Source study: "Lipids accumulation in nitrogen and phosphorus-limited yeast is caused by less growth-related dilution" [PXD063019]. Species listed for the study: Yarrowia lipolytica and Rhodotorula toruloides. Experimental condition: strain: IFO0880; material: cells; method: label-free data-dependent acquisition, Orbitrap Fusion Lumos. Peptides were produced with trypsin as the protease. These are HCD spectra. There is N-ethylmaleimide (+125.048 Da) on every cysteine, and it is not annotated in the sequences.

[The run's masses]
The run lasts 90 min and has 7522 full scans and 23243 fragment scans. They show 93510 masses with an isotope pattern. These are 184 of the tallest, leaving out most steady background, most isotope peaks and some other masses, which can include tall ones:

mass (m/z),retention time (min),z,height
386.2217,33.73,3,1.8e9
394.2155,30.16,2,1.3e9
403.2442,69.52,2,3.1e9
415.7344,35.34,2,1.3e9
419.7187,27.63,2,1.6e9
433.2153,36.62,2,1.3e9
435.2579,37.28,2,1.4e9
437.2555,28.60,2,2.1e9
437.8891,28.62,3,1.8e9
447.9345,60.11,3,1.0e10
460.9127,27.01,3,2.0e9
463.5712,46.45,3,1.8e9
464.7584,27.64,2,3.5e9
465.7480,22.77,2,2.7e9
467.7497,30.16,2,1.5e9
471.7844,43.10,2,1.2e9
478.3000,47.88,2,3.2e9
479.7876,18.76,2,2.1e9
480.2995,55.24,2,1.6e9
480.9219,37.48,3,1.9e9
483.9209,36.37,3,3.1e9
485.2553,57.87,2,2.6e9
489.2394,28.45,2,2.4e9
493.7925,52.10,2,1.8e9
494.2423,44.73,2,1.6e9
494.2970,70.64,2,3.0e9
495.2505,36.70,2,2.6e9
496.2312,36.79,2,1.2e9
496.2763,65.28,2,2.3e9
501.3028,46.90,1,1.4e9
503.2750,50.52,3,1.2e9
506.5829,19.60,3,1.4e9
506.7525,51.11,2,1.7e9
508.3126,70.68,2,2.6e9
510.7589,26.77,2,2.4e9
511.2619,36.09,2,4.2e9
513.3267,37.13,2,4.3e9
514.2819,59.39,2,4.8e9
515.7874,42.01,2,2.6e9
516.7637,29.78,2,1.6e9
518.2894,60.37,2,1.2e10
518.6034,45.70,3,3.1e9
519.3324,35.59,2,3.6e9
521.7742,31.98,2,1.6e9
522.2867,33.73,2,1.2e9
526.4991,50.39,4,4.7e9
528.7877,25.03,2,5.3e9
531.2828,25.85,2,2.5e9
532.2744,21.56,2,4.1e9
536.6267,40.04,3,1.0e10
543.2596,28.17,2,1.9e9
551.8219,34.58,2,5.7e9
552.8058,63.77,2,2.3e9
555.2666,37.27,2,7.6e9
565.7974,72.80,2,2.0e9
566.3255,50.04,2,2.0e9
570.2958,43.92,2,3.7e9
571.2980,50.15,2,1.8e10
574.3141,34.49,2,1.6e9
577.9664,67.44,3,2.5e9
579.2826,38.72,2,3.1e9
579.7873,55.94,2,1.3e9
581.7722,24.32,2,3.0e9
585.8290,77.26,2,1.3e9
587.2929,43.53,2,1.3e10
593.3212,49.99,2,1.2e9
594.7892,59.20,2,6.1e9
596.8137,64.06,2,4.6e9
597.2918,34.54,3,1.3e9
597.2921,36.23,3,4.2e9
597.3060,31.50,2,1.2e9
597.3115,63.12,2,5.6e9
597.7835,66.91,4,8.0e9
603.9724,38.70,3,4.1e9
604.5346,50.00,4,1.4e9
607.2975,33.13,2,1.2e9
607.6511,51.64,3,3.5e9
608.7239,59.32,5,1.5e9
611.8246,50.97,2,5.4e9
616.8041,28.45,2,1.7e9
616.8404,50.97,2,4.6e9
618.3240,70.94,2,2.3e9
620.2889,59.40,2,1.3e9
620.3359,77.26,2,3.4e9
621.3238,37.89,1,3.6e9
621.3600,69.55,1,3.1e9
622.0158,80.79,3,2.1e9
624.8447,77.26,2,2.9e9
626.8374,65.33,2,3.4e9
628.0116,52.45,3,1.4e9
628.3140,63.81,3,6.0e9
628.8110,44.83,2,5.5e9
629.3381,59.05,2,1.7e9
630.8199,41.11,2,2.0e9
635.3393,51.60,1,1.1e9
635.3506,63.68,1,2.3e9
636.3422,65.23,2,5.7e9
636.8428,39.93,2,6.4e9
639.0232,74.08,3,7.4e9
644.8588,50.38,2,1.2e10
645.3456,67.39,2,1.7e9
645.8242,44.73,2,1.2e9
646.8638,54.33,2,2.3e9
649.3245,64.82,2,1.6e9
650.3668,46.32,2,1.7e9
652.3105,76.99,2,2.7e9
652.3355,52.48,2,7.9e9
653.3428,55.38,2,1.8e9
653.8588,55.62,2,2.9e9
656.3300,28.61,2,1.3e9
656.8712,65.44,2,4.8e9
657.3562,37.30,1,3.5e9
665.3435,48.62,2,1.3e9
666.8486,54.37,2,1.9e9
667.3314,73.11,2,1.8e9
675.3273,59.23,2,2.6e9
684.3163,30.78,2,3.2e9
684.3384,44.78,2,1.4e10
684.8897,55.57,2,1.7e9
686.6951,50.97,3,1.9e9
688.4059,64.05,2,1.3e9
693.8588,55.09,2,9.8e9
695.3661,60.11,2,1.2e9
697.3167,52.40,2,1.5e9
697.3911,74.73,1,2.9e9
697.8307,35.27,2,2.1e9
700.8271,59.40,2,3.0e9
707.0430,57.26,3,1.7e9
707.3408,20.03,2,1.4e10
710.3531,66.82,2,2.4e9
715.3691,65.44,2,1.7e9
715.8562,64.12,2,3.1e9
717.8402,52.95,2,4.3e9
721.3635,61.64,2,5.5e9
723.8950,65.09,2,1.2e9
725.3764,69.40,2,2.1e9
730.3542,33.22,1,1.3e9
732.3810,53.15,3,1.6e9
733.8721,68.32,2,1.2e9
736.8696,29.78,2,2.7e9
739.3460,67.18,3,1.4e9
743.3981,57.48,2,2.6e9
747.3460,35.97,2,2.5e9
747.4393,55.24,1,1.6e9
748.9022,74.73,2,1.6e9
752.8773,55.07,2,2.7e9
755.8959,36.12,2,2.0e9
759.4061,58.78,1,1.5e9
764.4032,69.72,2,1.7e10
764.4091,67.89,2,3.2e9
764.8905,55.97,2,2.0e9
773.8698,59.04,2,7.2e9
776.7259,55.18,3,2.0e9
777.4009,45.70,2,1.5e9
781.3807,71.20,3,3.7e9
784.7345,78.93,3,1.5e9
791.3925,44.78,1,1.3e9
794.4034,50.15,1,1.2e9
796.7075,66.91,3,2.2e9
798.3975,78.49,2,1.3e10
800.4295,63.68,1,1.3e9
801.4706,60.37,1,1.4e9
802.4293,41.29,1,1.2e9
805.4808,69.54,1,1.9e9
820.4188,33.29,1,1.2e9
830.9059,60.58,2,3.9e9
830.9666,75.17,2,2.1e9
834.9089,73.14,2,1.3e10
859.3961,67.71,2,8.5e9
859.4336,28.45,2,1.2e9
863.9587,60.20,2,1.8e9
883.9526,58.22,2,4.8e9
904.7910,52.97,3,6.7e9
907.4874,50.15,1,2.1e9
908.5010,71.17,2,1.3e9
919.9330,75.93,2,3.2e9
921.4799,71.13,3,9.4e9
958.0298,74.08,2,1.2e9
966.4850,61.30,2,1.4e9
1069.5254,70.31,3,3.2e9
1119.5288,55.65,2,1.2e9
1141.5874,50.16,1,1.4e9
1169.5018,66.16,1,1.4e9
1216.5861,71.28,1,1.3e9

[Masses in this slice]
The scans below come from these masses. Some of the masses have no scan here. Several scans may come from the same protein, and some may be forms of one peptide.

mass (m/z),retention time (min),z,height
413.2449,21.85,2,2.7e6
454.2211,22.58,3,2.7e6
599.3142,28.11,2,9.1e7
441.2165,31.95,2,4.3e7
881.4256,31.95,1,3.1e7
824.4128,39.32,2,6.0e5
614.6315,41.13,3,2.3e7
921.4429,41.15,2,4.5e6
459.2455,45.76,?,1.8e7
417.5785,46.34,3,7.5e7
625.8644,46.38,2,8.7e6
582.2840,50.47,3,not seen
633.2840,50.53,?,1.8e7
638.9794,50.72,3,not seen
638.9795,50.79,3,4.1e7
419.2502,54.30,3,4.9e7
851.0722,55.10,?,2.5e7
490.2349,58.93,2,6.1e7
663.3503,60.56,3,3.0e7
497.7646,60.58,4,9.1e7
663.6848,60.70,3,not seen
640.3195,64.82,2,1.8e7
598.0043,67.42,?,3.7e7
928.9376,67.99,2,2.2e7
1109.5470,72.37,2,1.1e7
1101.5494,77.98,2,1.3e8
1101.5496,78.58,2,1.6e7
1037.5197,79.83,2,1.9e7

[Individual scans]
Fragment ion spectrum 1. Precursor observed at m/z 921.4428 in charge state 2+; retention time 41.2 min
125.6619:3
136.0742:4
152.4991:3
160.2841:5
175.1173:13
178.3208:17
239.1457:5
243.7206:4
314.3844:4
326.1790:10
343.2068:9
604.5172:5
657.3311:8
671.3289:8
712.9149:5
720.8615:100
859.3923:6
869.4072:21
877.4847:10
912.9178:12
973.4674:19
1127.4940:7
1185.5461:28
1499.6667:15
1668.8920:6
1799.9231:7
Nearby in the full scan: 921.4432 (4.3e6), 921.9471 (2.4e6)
Peak identities:
720.8615 y12^2+
1185.5461 y10
869.4072 b8
973.4674 y8
1499.6667 b13
175.1173 y1
912.9178 precursor-17^2+
326.1790 y3-17
343.2068 y3
671.3289 y11^2+
657.3311 b6
1127.4940 b10
Peptide call: SAQDVRPDEEMLQPAR (probable, 90%)

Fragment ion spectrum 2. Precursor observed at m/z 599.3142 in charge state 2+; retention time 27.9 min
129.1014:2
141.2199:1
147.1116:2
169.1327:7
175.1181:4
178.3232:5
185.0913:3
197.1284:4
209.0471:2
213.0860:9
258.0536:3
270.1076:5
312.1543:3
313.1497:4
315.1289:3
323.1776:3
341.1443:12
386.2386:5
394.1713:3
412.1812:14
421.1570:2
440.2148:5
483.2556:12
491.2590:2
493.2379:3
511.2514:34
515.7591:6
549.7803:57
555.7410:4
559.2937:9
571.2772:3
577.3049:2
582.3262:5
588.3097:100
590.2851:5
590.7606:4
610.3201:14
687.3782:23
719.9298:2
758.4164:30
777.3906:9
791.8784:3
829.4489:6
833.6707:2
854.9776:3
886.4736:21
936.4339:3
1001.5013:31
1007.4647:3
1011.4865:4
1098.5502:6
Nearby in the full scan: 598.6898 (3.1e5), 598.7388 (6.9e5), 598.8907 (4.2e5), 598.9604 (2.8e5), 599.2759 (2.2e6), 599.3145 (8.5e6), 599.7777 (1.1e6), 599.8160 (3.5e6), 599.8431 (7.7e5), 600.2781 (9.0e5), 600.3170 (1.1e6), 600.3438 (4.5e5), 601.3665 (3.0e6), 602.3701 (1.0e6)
Peak identities:
588.3097 y6
549.7803 y12^2+
511.2514 b6
1001.5013 y11
758.4164 y8
687.3782 y7
886.4736 y10
412.1812 int. PDGAA
610.3201 b7
483.2556 a6
341.1443 int. PDGA
213.0860 int. PD
169.1327 a2
829.4489 y9
1098.5502 y12
440.2148 b5
582.3262 a7
270.1076 int. PDG
197.1284 b2
175.1181 y1
312.1543 b3
315.1289 int. DGAA
571.2772 y6-17
493.2379 b6-18
185.0913 int. PD-28
491.2590 y5
Peptide call: VPDGAAVPAGTSR (confident, 99%)

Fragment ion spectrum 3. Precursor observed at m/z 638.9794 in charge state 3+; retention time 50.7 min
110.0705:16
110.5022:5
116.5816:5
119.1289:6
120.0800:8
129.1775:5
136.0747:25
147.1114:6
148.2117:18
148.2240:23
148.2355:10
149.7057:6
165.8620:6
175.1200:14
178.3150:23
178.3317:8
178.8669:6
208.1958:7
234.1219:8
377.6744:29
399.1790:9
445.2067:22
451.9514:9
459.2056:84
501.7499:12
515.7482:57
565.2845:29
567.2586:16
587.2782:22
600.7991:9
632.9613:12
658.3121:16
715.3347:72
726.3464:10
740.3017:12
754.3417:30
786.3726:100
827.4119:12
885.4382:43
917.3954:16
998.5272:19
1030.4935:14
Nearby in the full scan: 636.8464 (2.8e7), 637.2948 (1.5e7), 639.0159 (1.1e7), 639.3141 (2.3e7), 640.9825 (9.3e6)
Peak identities:
786.3726 y8
459.2056 b7^2+
715.3347 y7
515.7482 b8^2+
885.4382 y9
754.3417 b6
565.2845 b9^2+
377.6744 b6^2+
136.0747 immonium Y
587.2782 y5
998.5272 y10
658.3121 y6
110.0705 immonium H
917.3954 b7
175.1200 y1
1030.4935 b8
827.4119 y15^2+
726.3464 a6
600.7991 b10^2+
399.1790 b3
234.1219 a2
120.0800 immonium F
Peptide call: NFHAFHYLVAGAGPEER (confident, 99%)

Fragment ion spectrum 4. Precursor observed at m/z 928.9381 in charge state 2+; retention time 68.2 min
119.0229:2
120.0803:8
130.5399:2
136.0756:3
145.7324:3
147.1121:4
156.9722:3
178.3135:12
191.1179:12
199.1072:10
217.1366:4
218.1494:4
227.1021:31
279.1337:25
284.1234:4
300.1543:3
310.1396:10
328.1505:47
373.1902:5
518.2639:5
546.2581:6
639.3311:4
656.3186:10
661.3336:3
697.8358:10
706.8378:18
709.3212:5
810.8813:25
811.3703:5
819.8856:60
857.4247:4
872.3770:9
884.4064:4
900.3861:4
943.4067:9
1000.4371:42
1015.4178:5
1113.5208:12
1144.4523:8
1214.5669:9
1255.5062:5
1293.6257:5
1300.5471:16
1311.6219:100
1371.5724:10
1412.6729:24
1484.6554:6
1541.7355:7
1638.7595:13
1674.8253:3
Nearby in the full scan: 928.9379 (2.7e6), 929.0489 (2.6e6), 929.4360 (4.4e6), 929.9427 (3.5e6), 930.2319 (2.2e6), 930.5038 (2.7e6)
Peak identities:
1311.6219 y12
819.8856 y15^2+
328.1505 int. PET
1000.4371 y9
227.1021 int. PE
810.8813 y15-18^2+
1412.6729 y13
706.8378 y13^2+
1638.7595 y15
191.1179 a2
1113.5208 y10
656.3186 y12^2+
199.1072 int. TP
697.8358 y13-18^2+
310.1396 int. PET-18
1214.5669 y11
872.3770 y7
943.4067 y8
120.0803 immonium F
1541.7355 y14
546.2581 b5
811.3703 y15-17^2+
1293.6257 y12-18
709.3212 y6
518.2639 a5
147.1121 y1
218.1494 y2
884.4064 y16-18^2+
639.3311 int. PETPTL
857.4247 b8
300.1543 int. TPT
136.0756 immonium Y
Peptide call: AFPETPTLGAYNDDFAK (confident, 99%)

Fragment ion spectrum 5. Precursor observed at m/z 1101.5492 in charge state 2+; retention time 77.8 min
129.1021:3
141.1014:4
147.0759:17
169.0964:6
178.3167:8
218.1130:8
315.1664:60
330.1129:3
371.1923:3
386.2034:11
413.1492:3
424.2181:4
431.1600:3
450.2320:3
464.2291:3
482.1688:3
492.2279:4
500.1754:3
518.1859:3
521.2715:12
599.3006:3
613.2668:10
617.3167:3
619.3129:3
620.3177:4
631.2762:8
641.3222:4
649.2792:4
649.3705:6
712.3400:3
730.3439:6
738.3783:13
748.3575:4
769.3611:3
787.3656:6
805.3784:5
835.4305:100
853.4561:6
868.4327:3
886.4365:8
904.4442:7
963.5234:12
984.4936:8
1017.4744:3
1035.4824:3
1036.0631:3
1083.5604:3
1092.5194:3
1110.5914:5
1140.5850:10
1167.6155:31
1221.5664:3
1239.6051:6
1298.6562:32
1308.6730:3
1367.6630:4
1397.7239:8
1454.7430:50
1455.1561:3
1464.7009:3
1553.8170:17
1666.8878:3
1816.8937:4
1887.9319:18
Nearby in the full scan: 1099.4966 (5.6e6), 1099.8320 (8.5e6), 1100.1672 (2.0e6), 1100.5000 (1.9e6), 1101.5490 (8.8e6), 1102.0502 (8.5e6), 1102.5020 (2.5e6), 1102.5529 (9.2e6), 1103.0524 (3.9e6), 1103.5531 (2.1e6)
Peak identities:
835.4305 y9
315.1664 y3
1454.7430 y15
1298.6562 y13
1167.6155 y12
1887.9319 b19
1553.8170 y16
147.0759 y1
738.3783 y8
521.2715 int. PPPSAA
963.5234 y10
386.2034 y4
631.2762 b6-18
218.1130 y2
1397.7239 y14
886.4365 b9-18
904.4442 b9
169.0964 int. AP
787.3656 b8-18
730.3439 b7-18
1110.5914 y11
805.3784 b8
748.3575 b7
1367.6630 b13
1816.8937 b18
641.3222 y7
649.2792 b6
141.1014 int. AP-28
424.2181 int. PPSAA
1221.5664 b12-18
1017.4744 b10-18
518.1859 b5-18
464.2291 int. MGFK
431.1600 b4-18
1666.8878 y17
1035.4824 b10
450.2320 int. PPPSA
330.1129 b3-18
Peptide call: EMSTSLVGVMGFKPPPSAAPAQ (confident, 99%)

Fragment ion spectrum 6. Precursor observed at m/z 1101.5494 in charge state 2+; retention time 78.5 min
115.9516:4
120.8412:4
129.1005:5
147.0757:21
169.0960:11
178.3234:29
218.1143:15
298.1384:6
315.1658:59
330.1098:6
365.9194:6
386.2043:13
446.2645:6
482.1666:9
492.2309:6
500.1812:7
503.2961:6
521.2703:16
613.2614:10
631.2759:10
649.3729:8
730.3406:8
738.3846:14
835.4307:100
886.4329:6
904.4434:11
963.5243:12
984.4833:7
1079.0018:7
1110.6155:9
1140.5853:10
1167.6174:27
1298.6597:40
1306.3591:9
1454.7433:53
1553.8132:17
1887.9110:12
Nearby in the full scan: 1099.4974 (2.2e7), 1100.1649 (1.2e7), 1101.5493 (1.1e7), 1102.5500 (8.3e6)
The same precursor as scan 5. Shared peaks include scan 5's y4, y8, y9, y10, y12, y13, y15 and y16.
Peak identities:
835.4307 y9
315.1658 y3
1454.7433 y15
1298.6597 y13
1167.6174 y12
147.0757 y1
1553.8132 y16
521.2703 int. PPPSAA
218.1143 y2
738.3846 y8
386.2043 y4
963.5243 y10
1887.9110 b19
904.4434 b9
169.0960 int. AP
631.2759 b6-18
730.3406 b7-18
984.4833 b20-17^2+
886.4329 b9-18
330.1098 b3-18
298.1384 y3-17
Peptide call: EMSTSLVGVMGFKPPPSAAPAQ (confident, 99%)

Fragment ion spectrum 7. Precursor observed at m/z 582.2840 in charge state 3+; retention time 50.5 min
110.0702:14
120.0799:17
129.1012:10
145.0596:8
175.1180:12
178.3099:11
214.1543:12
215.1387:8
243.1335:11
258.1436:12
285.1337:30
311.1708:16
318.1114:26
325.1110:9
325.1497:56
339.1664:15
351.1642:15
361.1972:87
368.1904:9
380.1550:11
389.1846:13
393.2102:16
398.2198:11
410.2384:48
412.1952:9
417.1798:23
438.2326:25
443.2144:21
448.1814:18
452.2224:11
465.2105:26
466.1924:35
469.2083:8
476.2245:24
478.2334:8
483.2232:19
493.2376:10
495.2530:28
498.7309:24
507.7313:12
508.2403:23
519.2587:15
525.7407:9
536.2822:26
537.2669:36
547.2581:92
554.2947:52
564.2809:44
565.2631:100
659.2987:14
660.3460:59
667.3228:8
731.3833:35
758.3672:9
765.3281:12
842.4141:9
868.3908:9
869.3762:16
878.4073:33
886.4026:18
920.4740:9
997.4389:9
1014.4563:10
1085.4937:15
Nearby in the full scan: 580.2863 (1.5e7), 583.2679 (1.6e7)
Peak identities:
547.2581 y4
361.1972 y2
660.3460 y5
731.3833 y6
498.7309 b9-18^2+
476.2245 y3
886.4026 b8
120.0799 immonium F
869.3762 b8-17
1085.4937 b10
110.0702 immonium H
175.1180 y1
507.7313 b9^2+
1014.4563 b9
997.4389 b9-17
868.3908 b8-18
842.4141 y7-17
667.3228 b6-17
Peptide call: QFVHATSDQALADWR (confident, 99%)

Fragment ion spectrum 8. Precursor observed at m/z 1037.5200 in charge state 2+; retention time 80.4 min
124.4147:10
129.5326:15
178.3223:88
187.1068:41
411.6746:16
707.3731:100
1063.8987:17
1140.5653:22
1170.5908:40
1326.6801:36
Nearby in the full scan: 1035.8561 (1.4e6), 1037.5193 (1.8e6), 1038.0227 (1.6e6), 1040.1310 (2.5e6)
Against scan 5, this peptide measures about 128.06 Da lighter. Moved by the same mass: scan 5's y3 to 187.1068 (y2 here), y9 to 707.3731 (y8 here), y13 to 1170.5908 (y12 here), y15 to 1326.6801 (y14 here).
Peak identities:
707.3731 y8
187.1068 y2
1170.5908 y12
1326.6801 y14
Peptide call: EMSTSLVGVMGFKPPPSAAPA (possible, 60%)

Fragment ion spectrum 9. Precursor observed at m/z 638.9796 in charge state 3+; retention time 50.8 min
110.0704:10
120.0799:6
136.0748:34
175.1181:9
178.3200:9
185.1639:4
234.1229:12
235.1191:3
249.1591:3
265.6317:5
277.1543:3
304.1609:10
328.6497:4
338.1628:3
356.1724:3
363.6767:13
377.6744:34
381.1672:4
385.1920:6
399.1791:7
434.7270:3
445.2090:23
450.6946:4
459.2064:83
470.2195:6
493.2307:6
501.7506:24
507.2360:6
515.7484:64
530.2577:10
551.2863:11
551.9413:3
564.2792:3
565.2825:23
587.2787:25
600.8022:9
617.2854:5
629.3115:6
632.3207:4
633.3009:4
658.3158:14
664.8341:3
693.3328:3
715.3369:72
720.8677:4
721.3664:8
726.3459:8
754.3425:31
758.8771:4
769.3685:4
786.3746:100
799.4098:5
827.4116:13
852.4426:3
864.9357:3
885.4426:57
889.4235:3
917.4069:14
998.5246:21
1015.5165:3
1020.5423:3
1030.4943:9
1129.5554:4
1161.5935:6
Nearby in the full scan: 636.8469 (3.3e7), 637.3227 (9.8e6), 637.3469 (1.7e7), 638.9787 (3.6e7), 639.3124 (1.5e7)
The same precursor as scan 3 and at about the same time. Recurring here: that scan's y1, y5, y6, y7, y8, y9, y10 and y15^2+.
Peak identities:
786.3746 y8
459.2064 b7^2+
715.3369 y7
515.7484 b8^2+
885.4426 y9
377.6744 b6^2+
136.0748 immonium Y
754.3425 b6
587.2787 y5
565.2825 b9^2+
998.5246 y10
917.4069 b7
658.3158 y6
827.4116 y15^2+
234.1229 a2
530.2577 y4
304.1609 y2
110.0704 immonium H
1030.4943 b8
175.1181 y1
600.8022 b10^2+
726.3459 a6
399.1791 b3
629.3115 b11^2+
1161.5935 y11
507.2360 b8-17^2+
120.0799 immonium F
493.2307 int. HAFH
470.2195 b4
617.2854 b5
265.6317 y4^2+
450.6946 b7-17^2+
1129.5554 b9
381.1672 b3-18
633.3009 precursor-17^3+
758.8771 y14^2+
356.1724 int. FHA
551.9413 y15^3+
249.1591 int. YL-28
277.1543 int. YL
664.8341 b12^2+
Peptide call: NFHAFHYLVAGAGPEER (confident, 99%)

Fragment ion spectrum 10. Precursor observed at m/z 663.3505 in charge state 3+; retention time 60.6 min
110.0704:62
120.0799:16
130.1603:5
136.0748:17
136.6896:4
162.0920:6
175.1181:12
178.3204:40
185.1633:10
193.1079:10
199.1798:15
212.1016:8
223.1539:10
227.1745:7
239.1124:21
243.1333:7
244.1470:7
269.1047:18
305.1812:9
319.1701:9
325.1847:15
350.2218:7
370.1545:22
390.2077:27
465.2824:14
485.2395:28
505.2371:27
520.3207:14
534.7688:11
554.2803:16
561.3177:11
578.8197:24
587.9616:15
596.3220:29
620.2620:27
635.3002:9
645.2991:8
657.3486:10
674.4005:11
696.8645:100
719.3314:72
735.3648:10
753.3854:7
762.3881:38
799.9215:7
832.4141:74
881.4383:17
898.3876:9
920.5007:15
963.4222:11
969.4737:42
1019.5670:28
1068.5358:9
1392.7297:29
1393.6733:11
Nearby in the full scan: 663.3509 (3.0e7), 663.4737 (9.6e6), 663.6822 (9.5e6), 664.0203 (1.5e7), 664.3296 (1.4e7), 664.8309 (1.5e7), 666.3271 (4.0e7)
Peak identities:
696.8645 y13^2+
832.4141 y7
719.3314 y6
110.0704 immonium H
969.4737 y8
762.3881 y14^2+
1392.7297 y13
596.3220 b5
1019.5670 b10
485.2395 y8^2+
390.2077 y3
505.2371 y4
620.2620 y5
578.8197 b11^2+
370.1545 int. THM
239.1124 int. TH
269.1047 int. HM
881.4383 y16^2+
554.2803 y15^3+
199.1798 a2
325.1847 int. PGGL
587.9616 y16^3+
920.5007 b9
465.2824 b4
175.1181 y1
534.7688 y9^2+
561.3177 int. PGGLVH
657.3486 precursor-18^3+
1068.5358 y9
212.1016 int. PGG
799.9215 b15^2+
753.3854 y14-18^2+
227.1745 b2
Peptide call: LLTHMPGGLVHIVDDQSR (confident, 99%)

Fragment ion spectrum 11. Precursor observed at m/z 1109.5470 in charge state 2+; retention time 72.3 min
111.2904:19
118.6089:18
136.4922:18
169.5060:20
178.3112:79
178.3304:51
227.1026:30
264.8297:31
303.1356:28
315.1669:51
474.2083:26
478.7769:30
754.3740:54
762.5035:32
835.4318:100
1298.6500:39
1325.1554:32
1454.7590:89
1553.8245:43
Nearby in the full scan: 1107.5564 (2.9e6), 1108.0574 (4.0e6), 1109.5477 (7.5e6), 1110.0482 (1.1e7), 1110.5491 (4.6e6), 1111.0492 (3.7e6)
Against scan 6, this peptide measures about 16.00 Da heavier. Shared peaks include scan 6's y3, y9, y13, y15 and y16.
Peak identities:
835.4318 y9
1454.7590 y15
315.1669 y3
1553.8245 y16
1298.6500 y13
Peptide call: EM[Oxidation]STSLVGVMGFKPPPSAAPAQ (possible, 60%)

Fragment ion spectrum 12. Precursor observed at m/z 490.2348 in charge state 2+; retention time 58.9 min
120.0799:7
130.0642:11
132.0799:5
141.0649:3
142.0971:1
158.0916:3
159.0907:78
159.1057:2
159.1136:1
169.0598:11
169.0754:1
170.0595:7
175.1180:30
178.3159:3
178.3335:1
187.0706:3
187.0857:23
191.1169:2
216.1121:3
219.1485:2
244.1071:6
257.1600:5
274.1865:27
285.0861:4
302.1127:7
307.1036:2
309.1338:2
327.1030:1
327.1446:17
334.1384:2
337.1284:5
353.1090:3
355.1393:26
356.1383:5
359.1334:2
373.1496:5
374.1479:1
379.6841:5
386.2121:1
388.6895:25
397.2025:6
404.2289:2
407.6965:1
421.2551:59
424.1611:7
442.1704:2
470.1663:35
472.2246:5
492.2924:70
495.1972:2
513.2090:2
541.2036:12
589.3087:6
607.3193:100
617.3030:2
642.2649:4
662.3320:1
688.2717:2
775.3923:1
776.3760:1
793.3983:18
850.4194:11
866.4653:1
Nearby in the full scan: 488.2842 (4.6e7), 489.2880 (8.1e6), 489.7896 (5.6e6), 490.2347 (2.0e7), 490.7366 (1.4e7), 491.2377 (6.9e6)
Peak identities:
607.3193 y5
159.0907 immonium W
492.2924 y4
421.2551 y3
470.1663 b4-18
175.1180 y1
274.1865 y2
355.1393 b3-18
388.6895 y6-17^2+
793.3983 y6
541.2036 b5-18
850.4194 y7
169.0598 b2-18
120.0799 immonium F
302.1127 int. WD
589.3087 y5-18
244.1071 int. GW
397.2025 y6^2+
373.1496 b3
257.1600 y2-17
187.0706 b2
216.1121 int. GW-28
158.0916 y1-17
688.2717 b6-18
334.1384 int. DAF
404.2289 y3-17
359.1334 int. GWD
775.3923 y6-18
776.3760 y6-17
Peptide call: EGWDAFVR (confident, 99%)

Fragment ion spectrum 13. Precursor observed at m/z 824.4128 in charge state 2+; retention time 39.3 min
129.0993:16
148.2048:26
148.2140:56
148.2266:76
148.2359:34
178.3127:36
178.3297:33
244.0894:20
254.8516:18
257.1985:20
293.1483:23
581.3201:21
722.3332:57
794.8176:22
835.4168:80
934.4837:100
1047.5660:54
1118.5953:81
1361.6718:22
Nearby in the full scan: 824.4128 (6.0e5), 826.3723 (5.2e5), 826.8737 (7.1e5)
Peak identities:
934.4837 y10
1118.5953 y12
835.4168 y9
722.3332 y8
1047.5660 y11
1361.6718 y14
Peptide call: TGQDQAIVLSGETGSGK (probable, 90%)

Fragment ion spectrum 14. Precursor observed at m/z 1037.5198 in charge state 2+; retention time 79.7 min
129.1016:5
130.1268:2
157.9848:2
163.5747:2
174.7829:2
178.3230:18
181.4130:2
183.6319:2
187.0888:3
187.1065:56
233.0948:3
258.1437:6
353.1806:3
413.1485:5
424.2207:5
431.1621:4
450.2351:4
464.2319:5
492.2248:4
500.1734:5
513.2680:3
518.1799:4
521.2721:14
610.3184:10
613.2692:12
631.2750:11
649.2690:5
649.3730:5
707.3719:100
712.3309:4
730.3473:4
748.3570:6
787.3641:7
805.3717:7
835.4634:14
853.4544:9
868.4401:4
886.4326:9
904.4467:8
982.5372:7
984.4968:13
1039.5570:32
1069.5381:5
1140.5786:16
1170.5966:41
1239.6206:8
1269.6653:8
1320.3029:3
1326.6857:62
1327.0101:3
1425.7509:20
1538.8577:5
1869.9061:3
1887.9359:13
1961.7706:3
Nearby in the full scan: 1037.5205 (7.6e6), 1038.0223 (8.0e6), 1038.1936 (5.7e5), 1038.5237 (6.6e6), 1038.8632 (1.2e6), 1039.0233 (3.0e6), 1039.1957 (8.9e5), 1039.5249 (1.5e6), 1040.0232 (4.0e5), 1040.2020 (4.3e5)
Against scan 5, the neutral mass is about 128.06 Da lighter. Shared peaks include scan 5's b7, b8, b9 and b19. Shifted by that mass: that scan's y3 to 187.1065 (y2 here), y4 to 258.1437 (y3 here), y7 to 513.2680 (y6 here), y8 to 610.3184 (y7 here), y9 to 707.3719 (y8 here).
Peak identities:
707.3719 y8
1326.6857 y14
187.1065 y2
1170.5966 y12
1039.5570 y11
1425.7509 y15
521.2721 int. PPPSAA
835.4634 y9
1887.9359 b19
984.4968 b20-17^2+
631.2750 b6-18
610.3184 y7
886.4326 b9-18
1269.6653 y13
904.4467 b9
805.3717 b8
787.3641 b8-18
982.5372 y10
748.3570 b7
258.1437 y3
424.2207 int. PPSAA
464.2319 int. MGFK
1538.8577 y16
730.3473 b7-18
431.1621 b4-18
450.2351 int. PPPSA
1869.9061 b19-18
513.2680 y6
353.1806 int. PPSA
233.0948 a2
Peptide call: EMSTSLVGVMGFKPPPSAAPA (confident, 99%)

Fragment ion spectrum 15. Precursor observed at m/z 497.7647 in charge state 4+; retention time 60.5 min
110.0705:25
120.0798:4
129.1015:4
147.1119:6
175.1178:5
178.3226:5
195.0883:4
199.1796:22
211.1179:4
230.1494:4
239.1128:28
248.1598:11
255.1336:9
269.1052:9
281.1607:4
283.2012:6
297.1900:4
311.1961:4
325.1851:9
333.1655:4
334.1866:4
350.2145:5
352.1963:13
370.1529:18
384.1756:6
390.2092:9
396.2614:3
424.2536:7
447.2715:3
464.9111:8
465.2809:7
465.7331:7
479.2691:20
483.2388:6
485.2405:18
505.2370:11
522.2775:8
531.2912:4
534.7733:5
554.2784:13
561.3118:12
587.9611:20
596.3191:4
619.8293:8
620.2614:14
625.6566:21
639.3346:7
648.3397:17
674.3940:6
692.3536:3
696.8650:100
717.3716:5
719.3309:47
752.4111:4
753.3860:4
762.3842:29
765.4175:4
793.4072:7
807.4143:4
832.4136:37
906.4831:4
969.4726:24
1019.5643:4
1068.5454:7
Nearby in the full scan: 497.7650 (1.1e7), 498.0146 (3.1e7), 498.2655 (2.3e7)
The same neutral mass as scan 10, at another charge and at about the same time. The peaks in common include scan 10's y8, y8^2+, y9, y9^2+, y13^2+, y14^2+, y15^3+ and y16^3+.
Peak identities:
696.8650 y13^2+
719.3309 y6
832.4136 y7
762.3842 y14^2+
239.1128 int. TH
110.0705 immonium H
969.4726 y8
199.1796 a2
625.6566 y17^3+
587.9611 y16^3+
485.2405 y8^2+
370.1529 int. THM
648.3397 y12^2+
620.2614 y5
554.2784 y15^3+
352.1963 int. LTH
561.3118 int. PGGLVH
505.2370 y4
390.2092 y3
269.1052 int. HM
325.1851 int. PGGL
619.8293 y11^2+
464.9111 y13^3+
1068.5454 y9
424.2536 int. PGGLV
465.2809 b4
639.3346 y12-18^2+
483.2388 int. LTHM
534.7733 y9^2+
175.1178 y1
211.1179 int. TH-28
1019.5643 b10
596.3191 b5
334.1866 int. LTH-18
753.3860 y14-18^2+
807.4143 b8
447.2715 b4-18
Peptide call: LLTHMPGGLVHIVDDQSR (confident, 99%)

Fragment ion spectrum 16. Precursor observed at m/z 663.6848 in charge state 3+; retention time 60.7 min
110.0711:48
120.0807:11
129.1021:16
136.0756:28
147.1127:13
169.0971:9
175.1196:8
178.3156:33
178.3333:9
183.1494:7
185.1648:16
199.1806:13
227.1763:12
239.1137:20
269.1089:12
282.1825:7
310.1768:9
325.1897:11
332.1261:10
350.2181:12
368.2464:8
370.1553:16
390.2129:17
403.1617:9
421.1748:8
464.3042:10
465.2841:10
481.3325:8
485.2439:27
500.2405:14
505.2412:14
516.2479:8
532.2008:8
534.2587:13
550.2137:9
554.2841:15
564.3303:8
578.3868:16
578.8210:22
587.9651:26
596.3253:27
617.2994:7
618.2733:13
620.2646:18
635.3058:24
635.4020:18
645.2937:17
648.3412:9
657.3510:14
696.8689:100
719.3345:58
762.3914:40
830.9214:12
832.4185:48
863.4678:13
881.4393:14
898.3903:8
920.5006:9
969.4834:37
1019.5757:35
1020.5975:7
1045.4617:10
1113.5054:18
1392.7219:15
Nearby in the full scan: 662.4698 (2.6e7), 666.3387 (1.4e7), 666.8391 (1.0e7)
Peak identities:
696.8689 y13^2+
719.3345 y6
110.0711 immonium H
832.4185 y7
762.3914 y14^2+
969.4834 y8
1019.5757 b10
596.3253 b5
485.2439 y8^2+
587.9651 y16^3+
578.8210 b11^2+
239.1137 int. TH
620.2646 y5
390.2129 y3
370.1553 int. THM
1392.7219 y13
554.2841 y15^3+
505.2412 y4
881.4393 y16^2+
657.3510 precursor-18^3+
199.1806 a2
227.1763 b2
269.1089 int. HM
350.2181 int. LVH
830.9214 y15^2+
325.1897 int. PGGL
465.2841 b4
920.5006 b9
648.3412 y12^2+
175.1196 y1
Peptide call: LLTHMPGGLVHIVDDQSR at M+1 (confident, 99%)

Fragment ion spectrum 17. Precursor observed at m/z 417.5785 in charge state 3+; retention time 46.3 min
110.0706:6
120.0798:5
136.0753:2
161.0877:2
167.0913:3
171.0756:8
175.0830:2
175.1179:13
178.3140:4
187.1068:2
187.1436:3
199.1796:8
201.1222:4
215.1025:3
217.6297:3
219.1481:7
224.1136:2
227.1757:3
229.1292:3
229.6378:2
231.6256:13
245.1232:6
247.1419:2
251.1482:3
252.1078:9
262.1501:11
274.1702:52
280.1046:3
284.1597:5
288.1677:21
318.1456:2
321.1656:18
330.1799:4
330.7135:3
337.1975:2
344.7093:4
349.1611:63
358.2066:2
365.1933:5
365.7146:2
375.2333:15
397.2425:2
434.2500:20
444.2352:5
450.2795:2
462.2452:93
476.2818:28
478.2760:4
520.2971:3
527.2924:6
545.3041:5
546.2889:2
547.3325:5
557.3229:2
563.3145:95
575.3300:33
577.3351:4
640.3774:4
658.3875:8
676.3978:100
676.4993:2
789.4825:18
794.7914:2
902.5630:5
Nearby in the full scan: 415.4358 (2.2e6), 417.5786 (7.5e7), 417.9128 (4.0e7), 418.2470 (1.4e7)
Peak identities:
676.3978 y6
563.3145 y5
462.2452 b5
349.1611 b4
575.3300 b6
476.2818 y4
288.1677 b6^2+
434.2500 a5
789.4825 y7
321.1656 a4
375.2333 y3
231.6256 b5^2+
175.1179 y1
262.1501 y2
252.1078 int. GGH
658.3875 y6-18
199.1796 int. LI-28
110.0706 immonium H
245.1232 y2-17
547.3325 a6
902.5630 y8
545.3041 y5-18
365.1933 int. GGHL
444.2352 b5-18
344.7093 b7^2+
201.1222 int. LS
577.3351 y11^2+
251.1482 int. HL
227.1757 int. LI
175.0830 b4^2+
546.2889 y5-17
358.2066 y3-17
557.3229 b6-18
229.6378 y4-18^2+
Peptide call: PGGHLILSTISR (confident, 99%)

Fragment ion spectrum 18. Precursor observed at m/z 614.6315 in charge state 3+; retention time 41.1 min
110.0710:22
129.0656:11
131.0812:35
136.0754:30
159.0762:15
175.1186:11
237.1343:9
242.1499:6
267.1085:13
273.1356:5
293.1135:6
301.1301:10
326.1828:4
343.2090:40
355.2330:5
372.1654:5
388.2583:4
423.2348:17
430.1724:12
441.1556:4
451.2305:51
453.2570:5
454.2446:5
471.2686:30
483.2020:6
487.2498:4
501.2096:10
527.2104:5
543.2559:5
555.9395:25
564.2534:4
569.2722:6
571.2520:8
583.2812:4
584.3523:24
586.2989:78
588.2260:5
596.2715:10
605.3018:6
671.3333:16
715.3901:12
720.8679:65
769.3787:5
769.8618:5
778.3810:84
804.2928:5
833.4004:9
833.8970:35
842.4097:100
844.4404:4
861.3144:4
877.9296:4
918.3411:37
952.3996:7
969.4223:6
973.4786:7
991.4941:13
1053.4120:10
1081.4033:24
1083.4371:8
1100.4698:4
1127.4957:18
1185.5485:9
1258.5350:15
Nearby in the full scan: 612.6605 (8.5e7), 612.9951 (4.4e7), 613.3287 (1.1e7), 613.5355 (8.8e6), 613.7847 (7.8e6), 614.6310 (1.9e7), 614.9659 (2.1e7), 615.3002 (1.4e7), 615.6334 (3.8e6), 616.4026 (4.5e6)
The same neutral mass as scan 1, at another charge and at about the same time. Recurring here: that scan's b10, y1, y3, y8, y10, y11^2+ and y12^2+.
Peak identities:
842.4097 y14^2+
778.3810 y13^2+
720.8679 y12^2+
343.2090 y3
131.0812 a2
833.8970 y14-17^2+
471.2686 y4
584.3523 y5
1127.4957 b10
671.3333 y11^2+
1258.5350 b11
159.0762 b2
715.3901 y6
175.1186 y1
1185.5485 y10
833.4004 y14-18^2+
973.4786 y8
242.1499 int. LQ
453.2570 y4-18
769.8618 y13-17^2+
769.3787 y13-18^2+
454.2446 y4-17
326.1828 y3-17
877.9296 y15^2+
844.4404 y7
564.2534 b10^2+
Peptide call: SAQDVRPDEEMLQPAR (confident, 99%)

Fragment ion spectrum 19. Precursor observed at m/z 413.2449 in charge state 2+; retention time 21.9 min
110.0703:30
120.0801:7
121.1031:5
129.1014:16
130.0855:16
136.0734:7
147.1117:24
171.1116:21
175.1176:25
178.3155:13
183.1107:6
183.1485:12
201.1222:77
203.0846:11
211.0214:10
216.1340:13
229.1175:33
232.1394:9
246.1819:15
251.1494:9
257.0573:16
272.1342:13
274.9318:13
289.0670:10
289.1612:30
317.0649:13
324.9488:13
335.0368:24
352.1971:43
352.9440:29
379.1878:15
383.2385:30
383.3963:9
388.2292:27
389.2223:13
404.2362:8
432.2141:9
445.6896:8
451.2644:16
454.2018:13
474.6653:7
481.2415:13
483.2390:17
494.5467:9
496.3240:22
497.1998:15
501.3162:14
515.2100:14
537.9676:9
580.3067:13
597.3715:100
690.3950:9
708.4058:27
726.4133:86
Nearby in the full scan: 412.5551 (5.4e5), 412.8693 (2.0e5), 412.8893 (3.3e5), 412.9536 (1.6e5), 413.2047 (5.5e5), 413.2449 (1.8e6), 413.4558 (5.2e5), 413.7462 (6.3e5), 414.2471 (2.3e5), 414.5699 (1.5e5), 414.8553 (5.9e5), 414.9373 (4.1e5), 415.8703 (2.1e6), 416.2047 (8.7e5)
Peak identities:
597.3715 y5
726.4133 y6
201.1222 a2
352.1971 int. TLH
229.1175 b2
383.2385 y3
110.0703 immonium H
708.4058 y6-18
147.1117 y1
496.3240 y4
129.1014 y1-18
130.0855 y1-17
451.2644 int. TLHV
246.1819 y2
481.2415 int. ETLH
580.3067 b5
251.1494 int. LH
404.2362 precursor-18^2+
Peptide call: VETLHVK (confident, 99%)

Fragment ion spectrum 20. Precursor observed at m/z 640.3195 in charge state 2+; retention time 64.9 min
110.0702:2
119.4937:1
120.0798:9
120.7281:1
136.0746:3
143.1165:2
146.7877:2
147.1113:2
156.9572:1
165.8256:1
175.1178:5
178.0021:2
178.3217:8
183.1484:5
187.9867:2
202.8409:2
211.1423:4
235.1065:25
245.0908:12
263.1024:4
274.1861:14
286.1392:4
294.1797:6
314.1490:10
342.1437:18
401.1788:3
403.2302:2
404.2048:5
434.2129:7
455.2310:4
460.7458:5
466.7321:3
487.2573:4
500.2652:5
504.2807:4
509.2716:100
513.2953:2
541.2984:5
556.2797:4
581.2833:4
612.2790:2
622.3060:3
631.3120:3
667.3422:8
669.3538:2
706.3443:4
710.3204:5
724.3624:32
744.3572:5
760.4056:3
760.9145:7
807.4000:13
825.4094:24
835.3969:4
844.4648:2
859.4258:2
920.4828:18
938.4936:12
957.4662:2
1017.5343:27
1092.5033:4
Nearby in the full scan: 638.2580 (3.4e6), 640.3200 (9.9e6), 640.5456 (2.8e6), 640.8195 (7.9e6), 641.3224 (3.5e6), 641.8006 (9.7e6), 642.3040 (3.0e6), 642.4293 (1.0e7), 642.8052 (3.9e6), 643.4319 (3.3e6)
Peak identities:
509.2716 y9^2+
724.3624 y6
1017.5343 y9
235.1065 a2
342.1437 b3-18
920.4828 y8
274.1861 y2
807.4000 y7
245.0908 b2-18
120.0798 immonium F
667.3422 y5
294.1797 int. PLT[Dehydrated]
460.7458 y8^2+
404.2048 y7^2+
175.1178 y1
183.1484 int. PL-28
500.2652 y9-18^2+
263.1024 b2
455.2310 b4-18
504.2807 y4
211.1423 int. PL
556.2797 b5
136.0746 immonium Y
631.3120 precursor-18^2+
403.2302 y3
Peptide call: DFPLT[Dehydrated]GYTEVR (likely, 80%)

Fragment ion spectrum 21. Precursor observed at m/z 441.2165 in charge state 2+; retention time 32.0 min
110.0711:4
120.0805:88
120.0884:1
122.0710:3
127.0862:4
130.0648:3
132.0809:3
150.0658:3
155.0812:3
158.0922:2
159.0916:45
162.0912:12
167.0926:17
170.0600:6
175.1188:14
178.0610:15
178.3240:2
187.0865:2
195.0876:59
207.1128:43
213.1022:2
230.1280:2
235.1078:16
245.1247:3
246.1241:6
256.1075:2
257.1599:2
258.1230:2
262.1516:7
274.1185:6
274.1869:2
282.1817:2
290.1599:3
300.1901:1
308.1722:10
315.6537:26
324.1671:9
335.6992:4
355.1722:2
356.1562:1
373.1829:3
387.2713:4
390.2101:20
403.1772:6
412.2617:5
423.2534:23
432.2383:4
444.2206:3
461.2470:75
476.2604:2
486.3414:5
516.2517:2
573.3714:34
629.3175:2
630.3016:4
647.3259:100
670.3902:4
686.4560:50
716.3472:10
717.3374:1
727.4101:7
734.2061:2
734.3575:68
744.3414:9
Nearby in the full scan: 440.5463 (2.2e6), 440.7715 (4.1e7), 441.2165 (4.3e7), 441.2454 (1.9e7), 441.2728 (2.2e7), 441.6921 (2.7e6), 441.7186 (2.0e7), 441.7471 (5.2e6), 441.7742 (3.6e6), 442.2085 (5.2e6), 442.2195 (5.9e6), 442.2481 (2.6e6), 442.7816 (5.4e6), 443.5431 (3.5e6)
Peak identities:
647.3259 y5
120.0805 immonium F
461.2470 y4
734.3575 y6
159.0916 immonium W
207.1128 a2
315.6537 y5-17^2+
390.2101 y3
235.1078 b2
175.1188 y1
716.3472 y6-18
324.1671 y5^2+
262.1516 y2
403.1772 b3-18
246.1241 int. SW-28
274.1185 int. SW
630.3016 y5-17
373.1829 y3-17
444.2206 y4-17
245.1247 y2-17
158.0922 y1-17
258.1230 int. WA
256.1075 int. SW-18
230.1280 int. WA-28
629.3175 y5-18
717.3374 y6-17
Peptide call: FSWAQSR (confident, 99%)
Probable second peptide in the scan: GHLSVIVR/2 at m/z 440.77, with b2 195.0876, y2 274.1869, b3 308.1722, y3 387.2713, y4 486.3414, y5 573.3714, y6 686.4560

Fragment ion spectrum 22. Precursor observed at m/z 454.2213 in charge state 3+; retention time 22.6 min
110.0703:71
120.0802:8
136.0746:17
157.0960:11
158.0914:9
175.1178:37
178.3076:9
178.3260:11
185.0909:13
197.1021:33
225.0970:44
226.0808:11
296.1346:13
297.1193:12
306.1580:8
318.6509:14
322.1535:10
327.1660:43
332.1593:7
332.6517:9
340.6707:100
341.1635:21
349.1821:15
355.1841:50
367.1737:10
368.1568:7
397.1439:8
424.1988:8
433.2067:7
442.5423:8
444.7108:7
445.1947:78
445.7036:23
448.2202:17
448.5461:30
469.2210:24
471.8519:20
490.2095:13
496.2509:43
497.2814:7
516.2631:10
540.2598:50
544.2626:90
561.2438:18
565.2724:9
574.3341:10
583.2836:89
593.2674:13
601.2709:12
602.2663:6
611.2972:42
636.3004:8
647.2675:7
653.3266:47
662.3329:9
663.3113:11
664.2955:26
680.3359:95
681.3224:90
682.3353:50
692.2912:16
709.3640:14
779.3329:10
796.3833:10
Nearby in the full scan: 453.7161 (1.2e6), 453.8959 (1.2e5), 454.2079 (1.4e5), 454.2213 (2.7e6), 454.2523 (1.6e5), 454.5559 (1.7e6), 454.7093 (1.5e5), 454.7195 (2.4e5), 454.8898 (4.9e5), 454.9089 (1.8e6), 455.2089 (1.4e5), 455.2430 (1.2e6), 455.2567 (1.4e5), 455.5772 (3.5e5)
Peak identities:
340.6707 y6^2+
680.3359 y6
544.2626 b4
681.3224 b5
583.2836 y5
110.0703 immonium H
653.3266 a5
496.2509 y4
175.1178 y1
448.5461 precursor-17^3+
664.2955 b5-17
469.2210 int. HPSF
341.1635 b5^2+
448.2202 precursor-18^3+
349.1821 y3
185.0909 int. PS
663.3113 b5-18
157.0960 int. PS-28
322.1535 int. HPS
158.0914 y1-17
565.2724 y5-18
332.6517 b5-17^2+
424.1988 b7-18^2+
120.0802 immonium F
332.1593 y3-17
433.2067 b7^2+
Peptide call: RWSNHPSFSSR (confident, 99%)

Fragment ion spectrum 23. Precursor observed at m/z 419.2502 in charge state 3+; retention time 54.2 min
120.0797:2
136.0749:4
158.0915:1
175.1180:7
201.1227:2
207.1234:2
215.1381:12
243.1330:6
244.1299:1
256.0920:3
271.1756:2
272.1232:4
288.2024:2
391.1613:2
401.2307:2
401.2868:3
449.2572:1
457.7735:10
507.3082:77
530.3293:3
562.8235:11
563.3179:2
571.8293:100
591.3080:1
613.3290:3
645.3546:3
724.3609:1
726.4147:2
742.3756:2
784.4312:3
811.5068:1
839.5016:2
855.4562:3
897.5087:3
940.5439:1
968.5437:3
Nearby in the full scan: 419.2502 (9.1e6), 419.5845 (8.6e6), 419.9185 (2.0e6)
Peak identities:
571.8293 y9^2+
507.3082 y8^2+
215.1381 a2
562.8235 y9-18^2+
457.7735 y7^2+
175.1180 y1
243.1330 b2
530.3293 y4
897.5087 y7-17
645.3546 y5
968.5437 b8
784.4312 y6-17
401.2868 y3
855.4562 b7
288.2024 y2
401.2307 y6^2+
563.3179 y9-17^2+
271.1756 y2-17
726.4147 b6
940.5439 a8
449.2572 y7-17^2+
158.0915 y1-17
Peptide call: IEVLRDELLR (likely, 65%); IEVLRDEILR (unlikely, 30%)

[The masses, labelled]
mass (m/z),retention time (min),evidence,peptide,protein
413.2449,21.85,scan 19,VETLHVK,chitin synthase (A0A2T0AIQ8)
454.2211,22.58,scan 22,RWSNHPSFSSR,chitin synthase (A0A2T0AIQ8)
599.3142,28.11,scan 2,VPDGAAVPAGTSR,chitin synthase (A0A2T0AIQ8)
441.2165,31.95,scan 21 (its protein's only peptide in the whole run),FSWAQSR,BY PROTMAP: gi|472587347|gb|EMS24846.1| acyltransferase domain-containing protein [Rhodosporidium toruloides NP11] gi|647401276|emb|CDR47404.1| RHTO0S14e03202g1_1 [Rhodosporidium toruloides] (A0A0K3CAC5) (rests on one peptide)
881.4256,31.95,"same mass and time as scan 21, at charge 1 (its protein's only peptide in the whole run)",FSWAQSR,BY PROTMAP: gi|472587347|gb|EMS24846.1| acyltransferase domain-containing protein [Rhodosporidium toruloides NP11] gi|647401276|emb|CDR47404.1| RHTO0S14e03202g1_1 [Rhodosporidium toruloides] (A0A0K3CAC5) (rests on one peptide)
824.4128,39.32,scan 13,TGQDQAIVLSGETGSGK,chitin synthase (A0A2T0AIQ8)
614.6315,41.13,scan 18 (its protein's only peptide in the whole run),SAQDVRPDEEMLQPAR,BY PROTMAP: gi|342321599|gb|EGU13532.1| Proteophosphoglycan ppg4 [Rhodotorula glutinis ATCC 204091] (A0A0K3CMN0) (rests on one peptide)
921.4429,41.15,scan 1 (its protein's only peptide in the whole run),SAQDVRPDEEMLQPAR,BY PROTMAP: gi|342321599|gb|EGU13532.1| Proteophosphoglycan ppg4 [Rhodotorula glutinis ATCC 204091] (A0A0K3CMN0) (rests on one peptide)
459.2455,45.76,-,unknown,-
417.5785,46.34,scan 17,PGGHLILSTISR,COQ3
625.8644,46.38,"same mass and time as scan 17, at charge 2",PGGHLILSTISR,COQ3
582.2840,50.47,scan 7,QFVHATSDQALADWR,chitin synthase (A0A2T0AIQ8)
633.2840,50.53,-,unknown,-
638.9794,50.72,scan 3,NFHAFHYLVAGAGPEER,chitin synthase (A0A2T0AIQ8)
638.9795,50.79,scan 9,NFHAFHYLVAGAGPEER,chitin synthase (A0A2T0AIQ8)
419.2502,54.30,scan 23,IEVLRDELLR (I or L uncertain),COQ3
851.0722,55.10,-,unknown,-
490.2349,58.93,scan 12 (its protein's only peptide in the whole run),EGWDAFVR,RHTO0S01e18162g1_1 (A0A061AFE6) (rests on one peptide)
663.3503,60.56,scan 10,LLTHMPGGLVHIVDDQSR,chitin synthase (A0A2T0AIQ8)
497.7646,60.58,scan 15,LLTHMPGGLVHIVDDQSR,chitin synthase (A0A2T0AIQ8)
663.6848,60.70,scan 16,LLTHMPGGLVHIVDDQSR at M+1,chitin synthase (A0A2T0AIQ8)
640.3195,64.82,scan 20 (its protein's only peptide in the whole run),DFPLT[Dehydrated]GYTEVR (uncertain),"NADH:ubiquinone oxidoreductase 30kDa subunit domain-containing protein (A0A2S9ZWC2), if the peptide is right (rests on one peptide)"
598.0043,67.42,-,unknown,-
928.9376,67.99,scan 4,AFPETPTLGAYNDDFAK,chitin synthase (A0A2T0AIQ8)
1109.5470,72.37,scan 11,EM[Oxidation]STSLVGVMGFKPPPSAAPAQ (uncertain),"Mitochondrial import inner membrane translocase subunit TIM50 (A0A0K3CJ73), if the peptide is right"
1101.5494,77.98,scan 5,EMSTSLVGVMGFKPPPSAAPAQ,Mitochondrial import inner membrane translocase subunit TIM50 (A0A0K3CJ73)
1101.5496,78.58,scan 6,EMSTSLVGVMGFKPPPSAAPAQ,Mitochondrial import inner membrane translocase subunit TIM50 (A0A0K3CJ73)
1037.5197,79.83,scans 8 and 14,EMSTSLVGVMGFKPPPSAAPA,Mitochondrial import inner membrane translocase subunit TIM50 (A0A0K3CJ73)

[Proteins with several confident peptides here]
- Scans 2, 3, 4, 7, 9, 10, 13, 15, 16, 19 and 22: 8 peptides of chitin synthase (AAT19DRAFT_8908, A0A2T0AIQ8). These scans cover residues 69-83, 116-132, 224-240, 472-489, 505-515, 825-841, 1172-1184 and 1551-1557 of its 1976 residues.
- Scans 5, 6 and 14: 2 peptides of Mitochondrial import inner membrane translocase subunit TIM50 (FGENESH: predicted gene_8.261, A0A0K3CJ73). These scans cover residues 515-536 of its 536 residues. Scans 8 and 11 may belong here too.
- Scans 17 and 23: 2 peptides of Ubiquinone biosynthesis O-methyltransferase, mitochondrial (COQ3, A0A511KAL9). These scans cover residues 339-348 and 477-488 of its 1007 residues.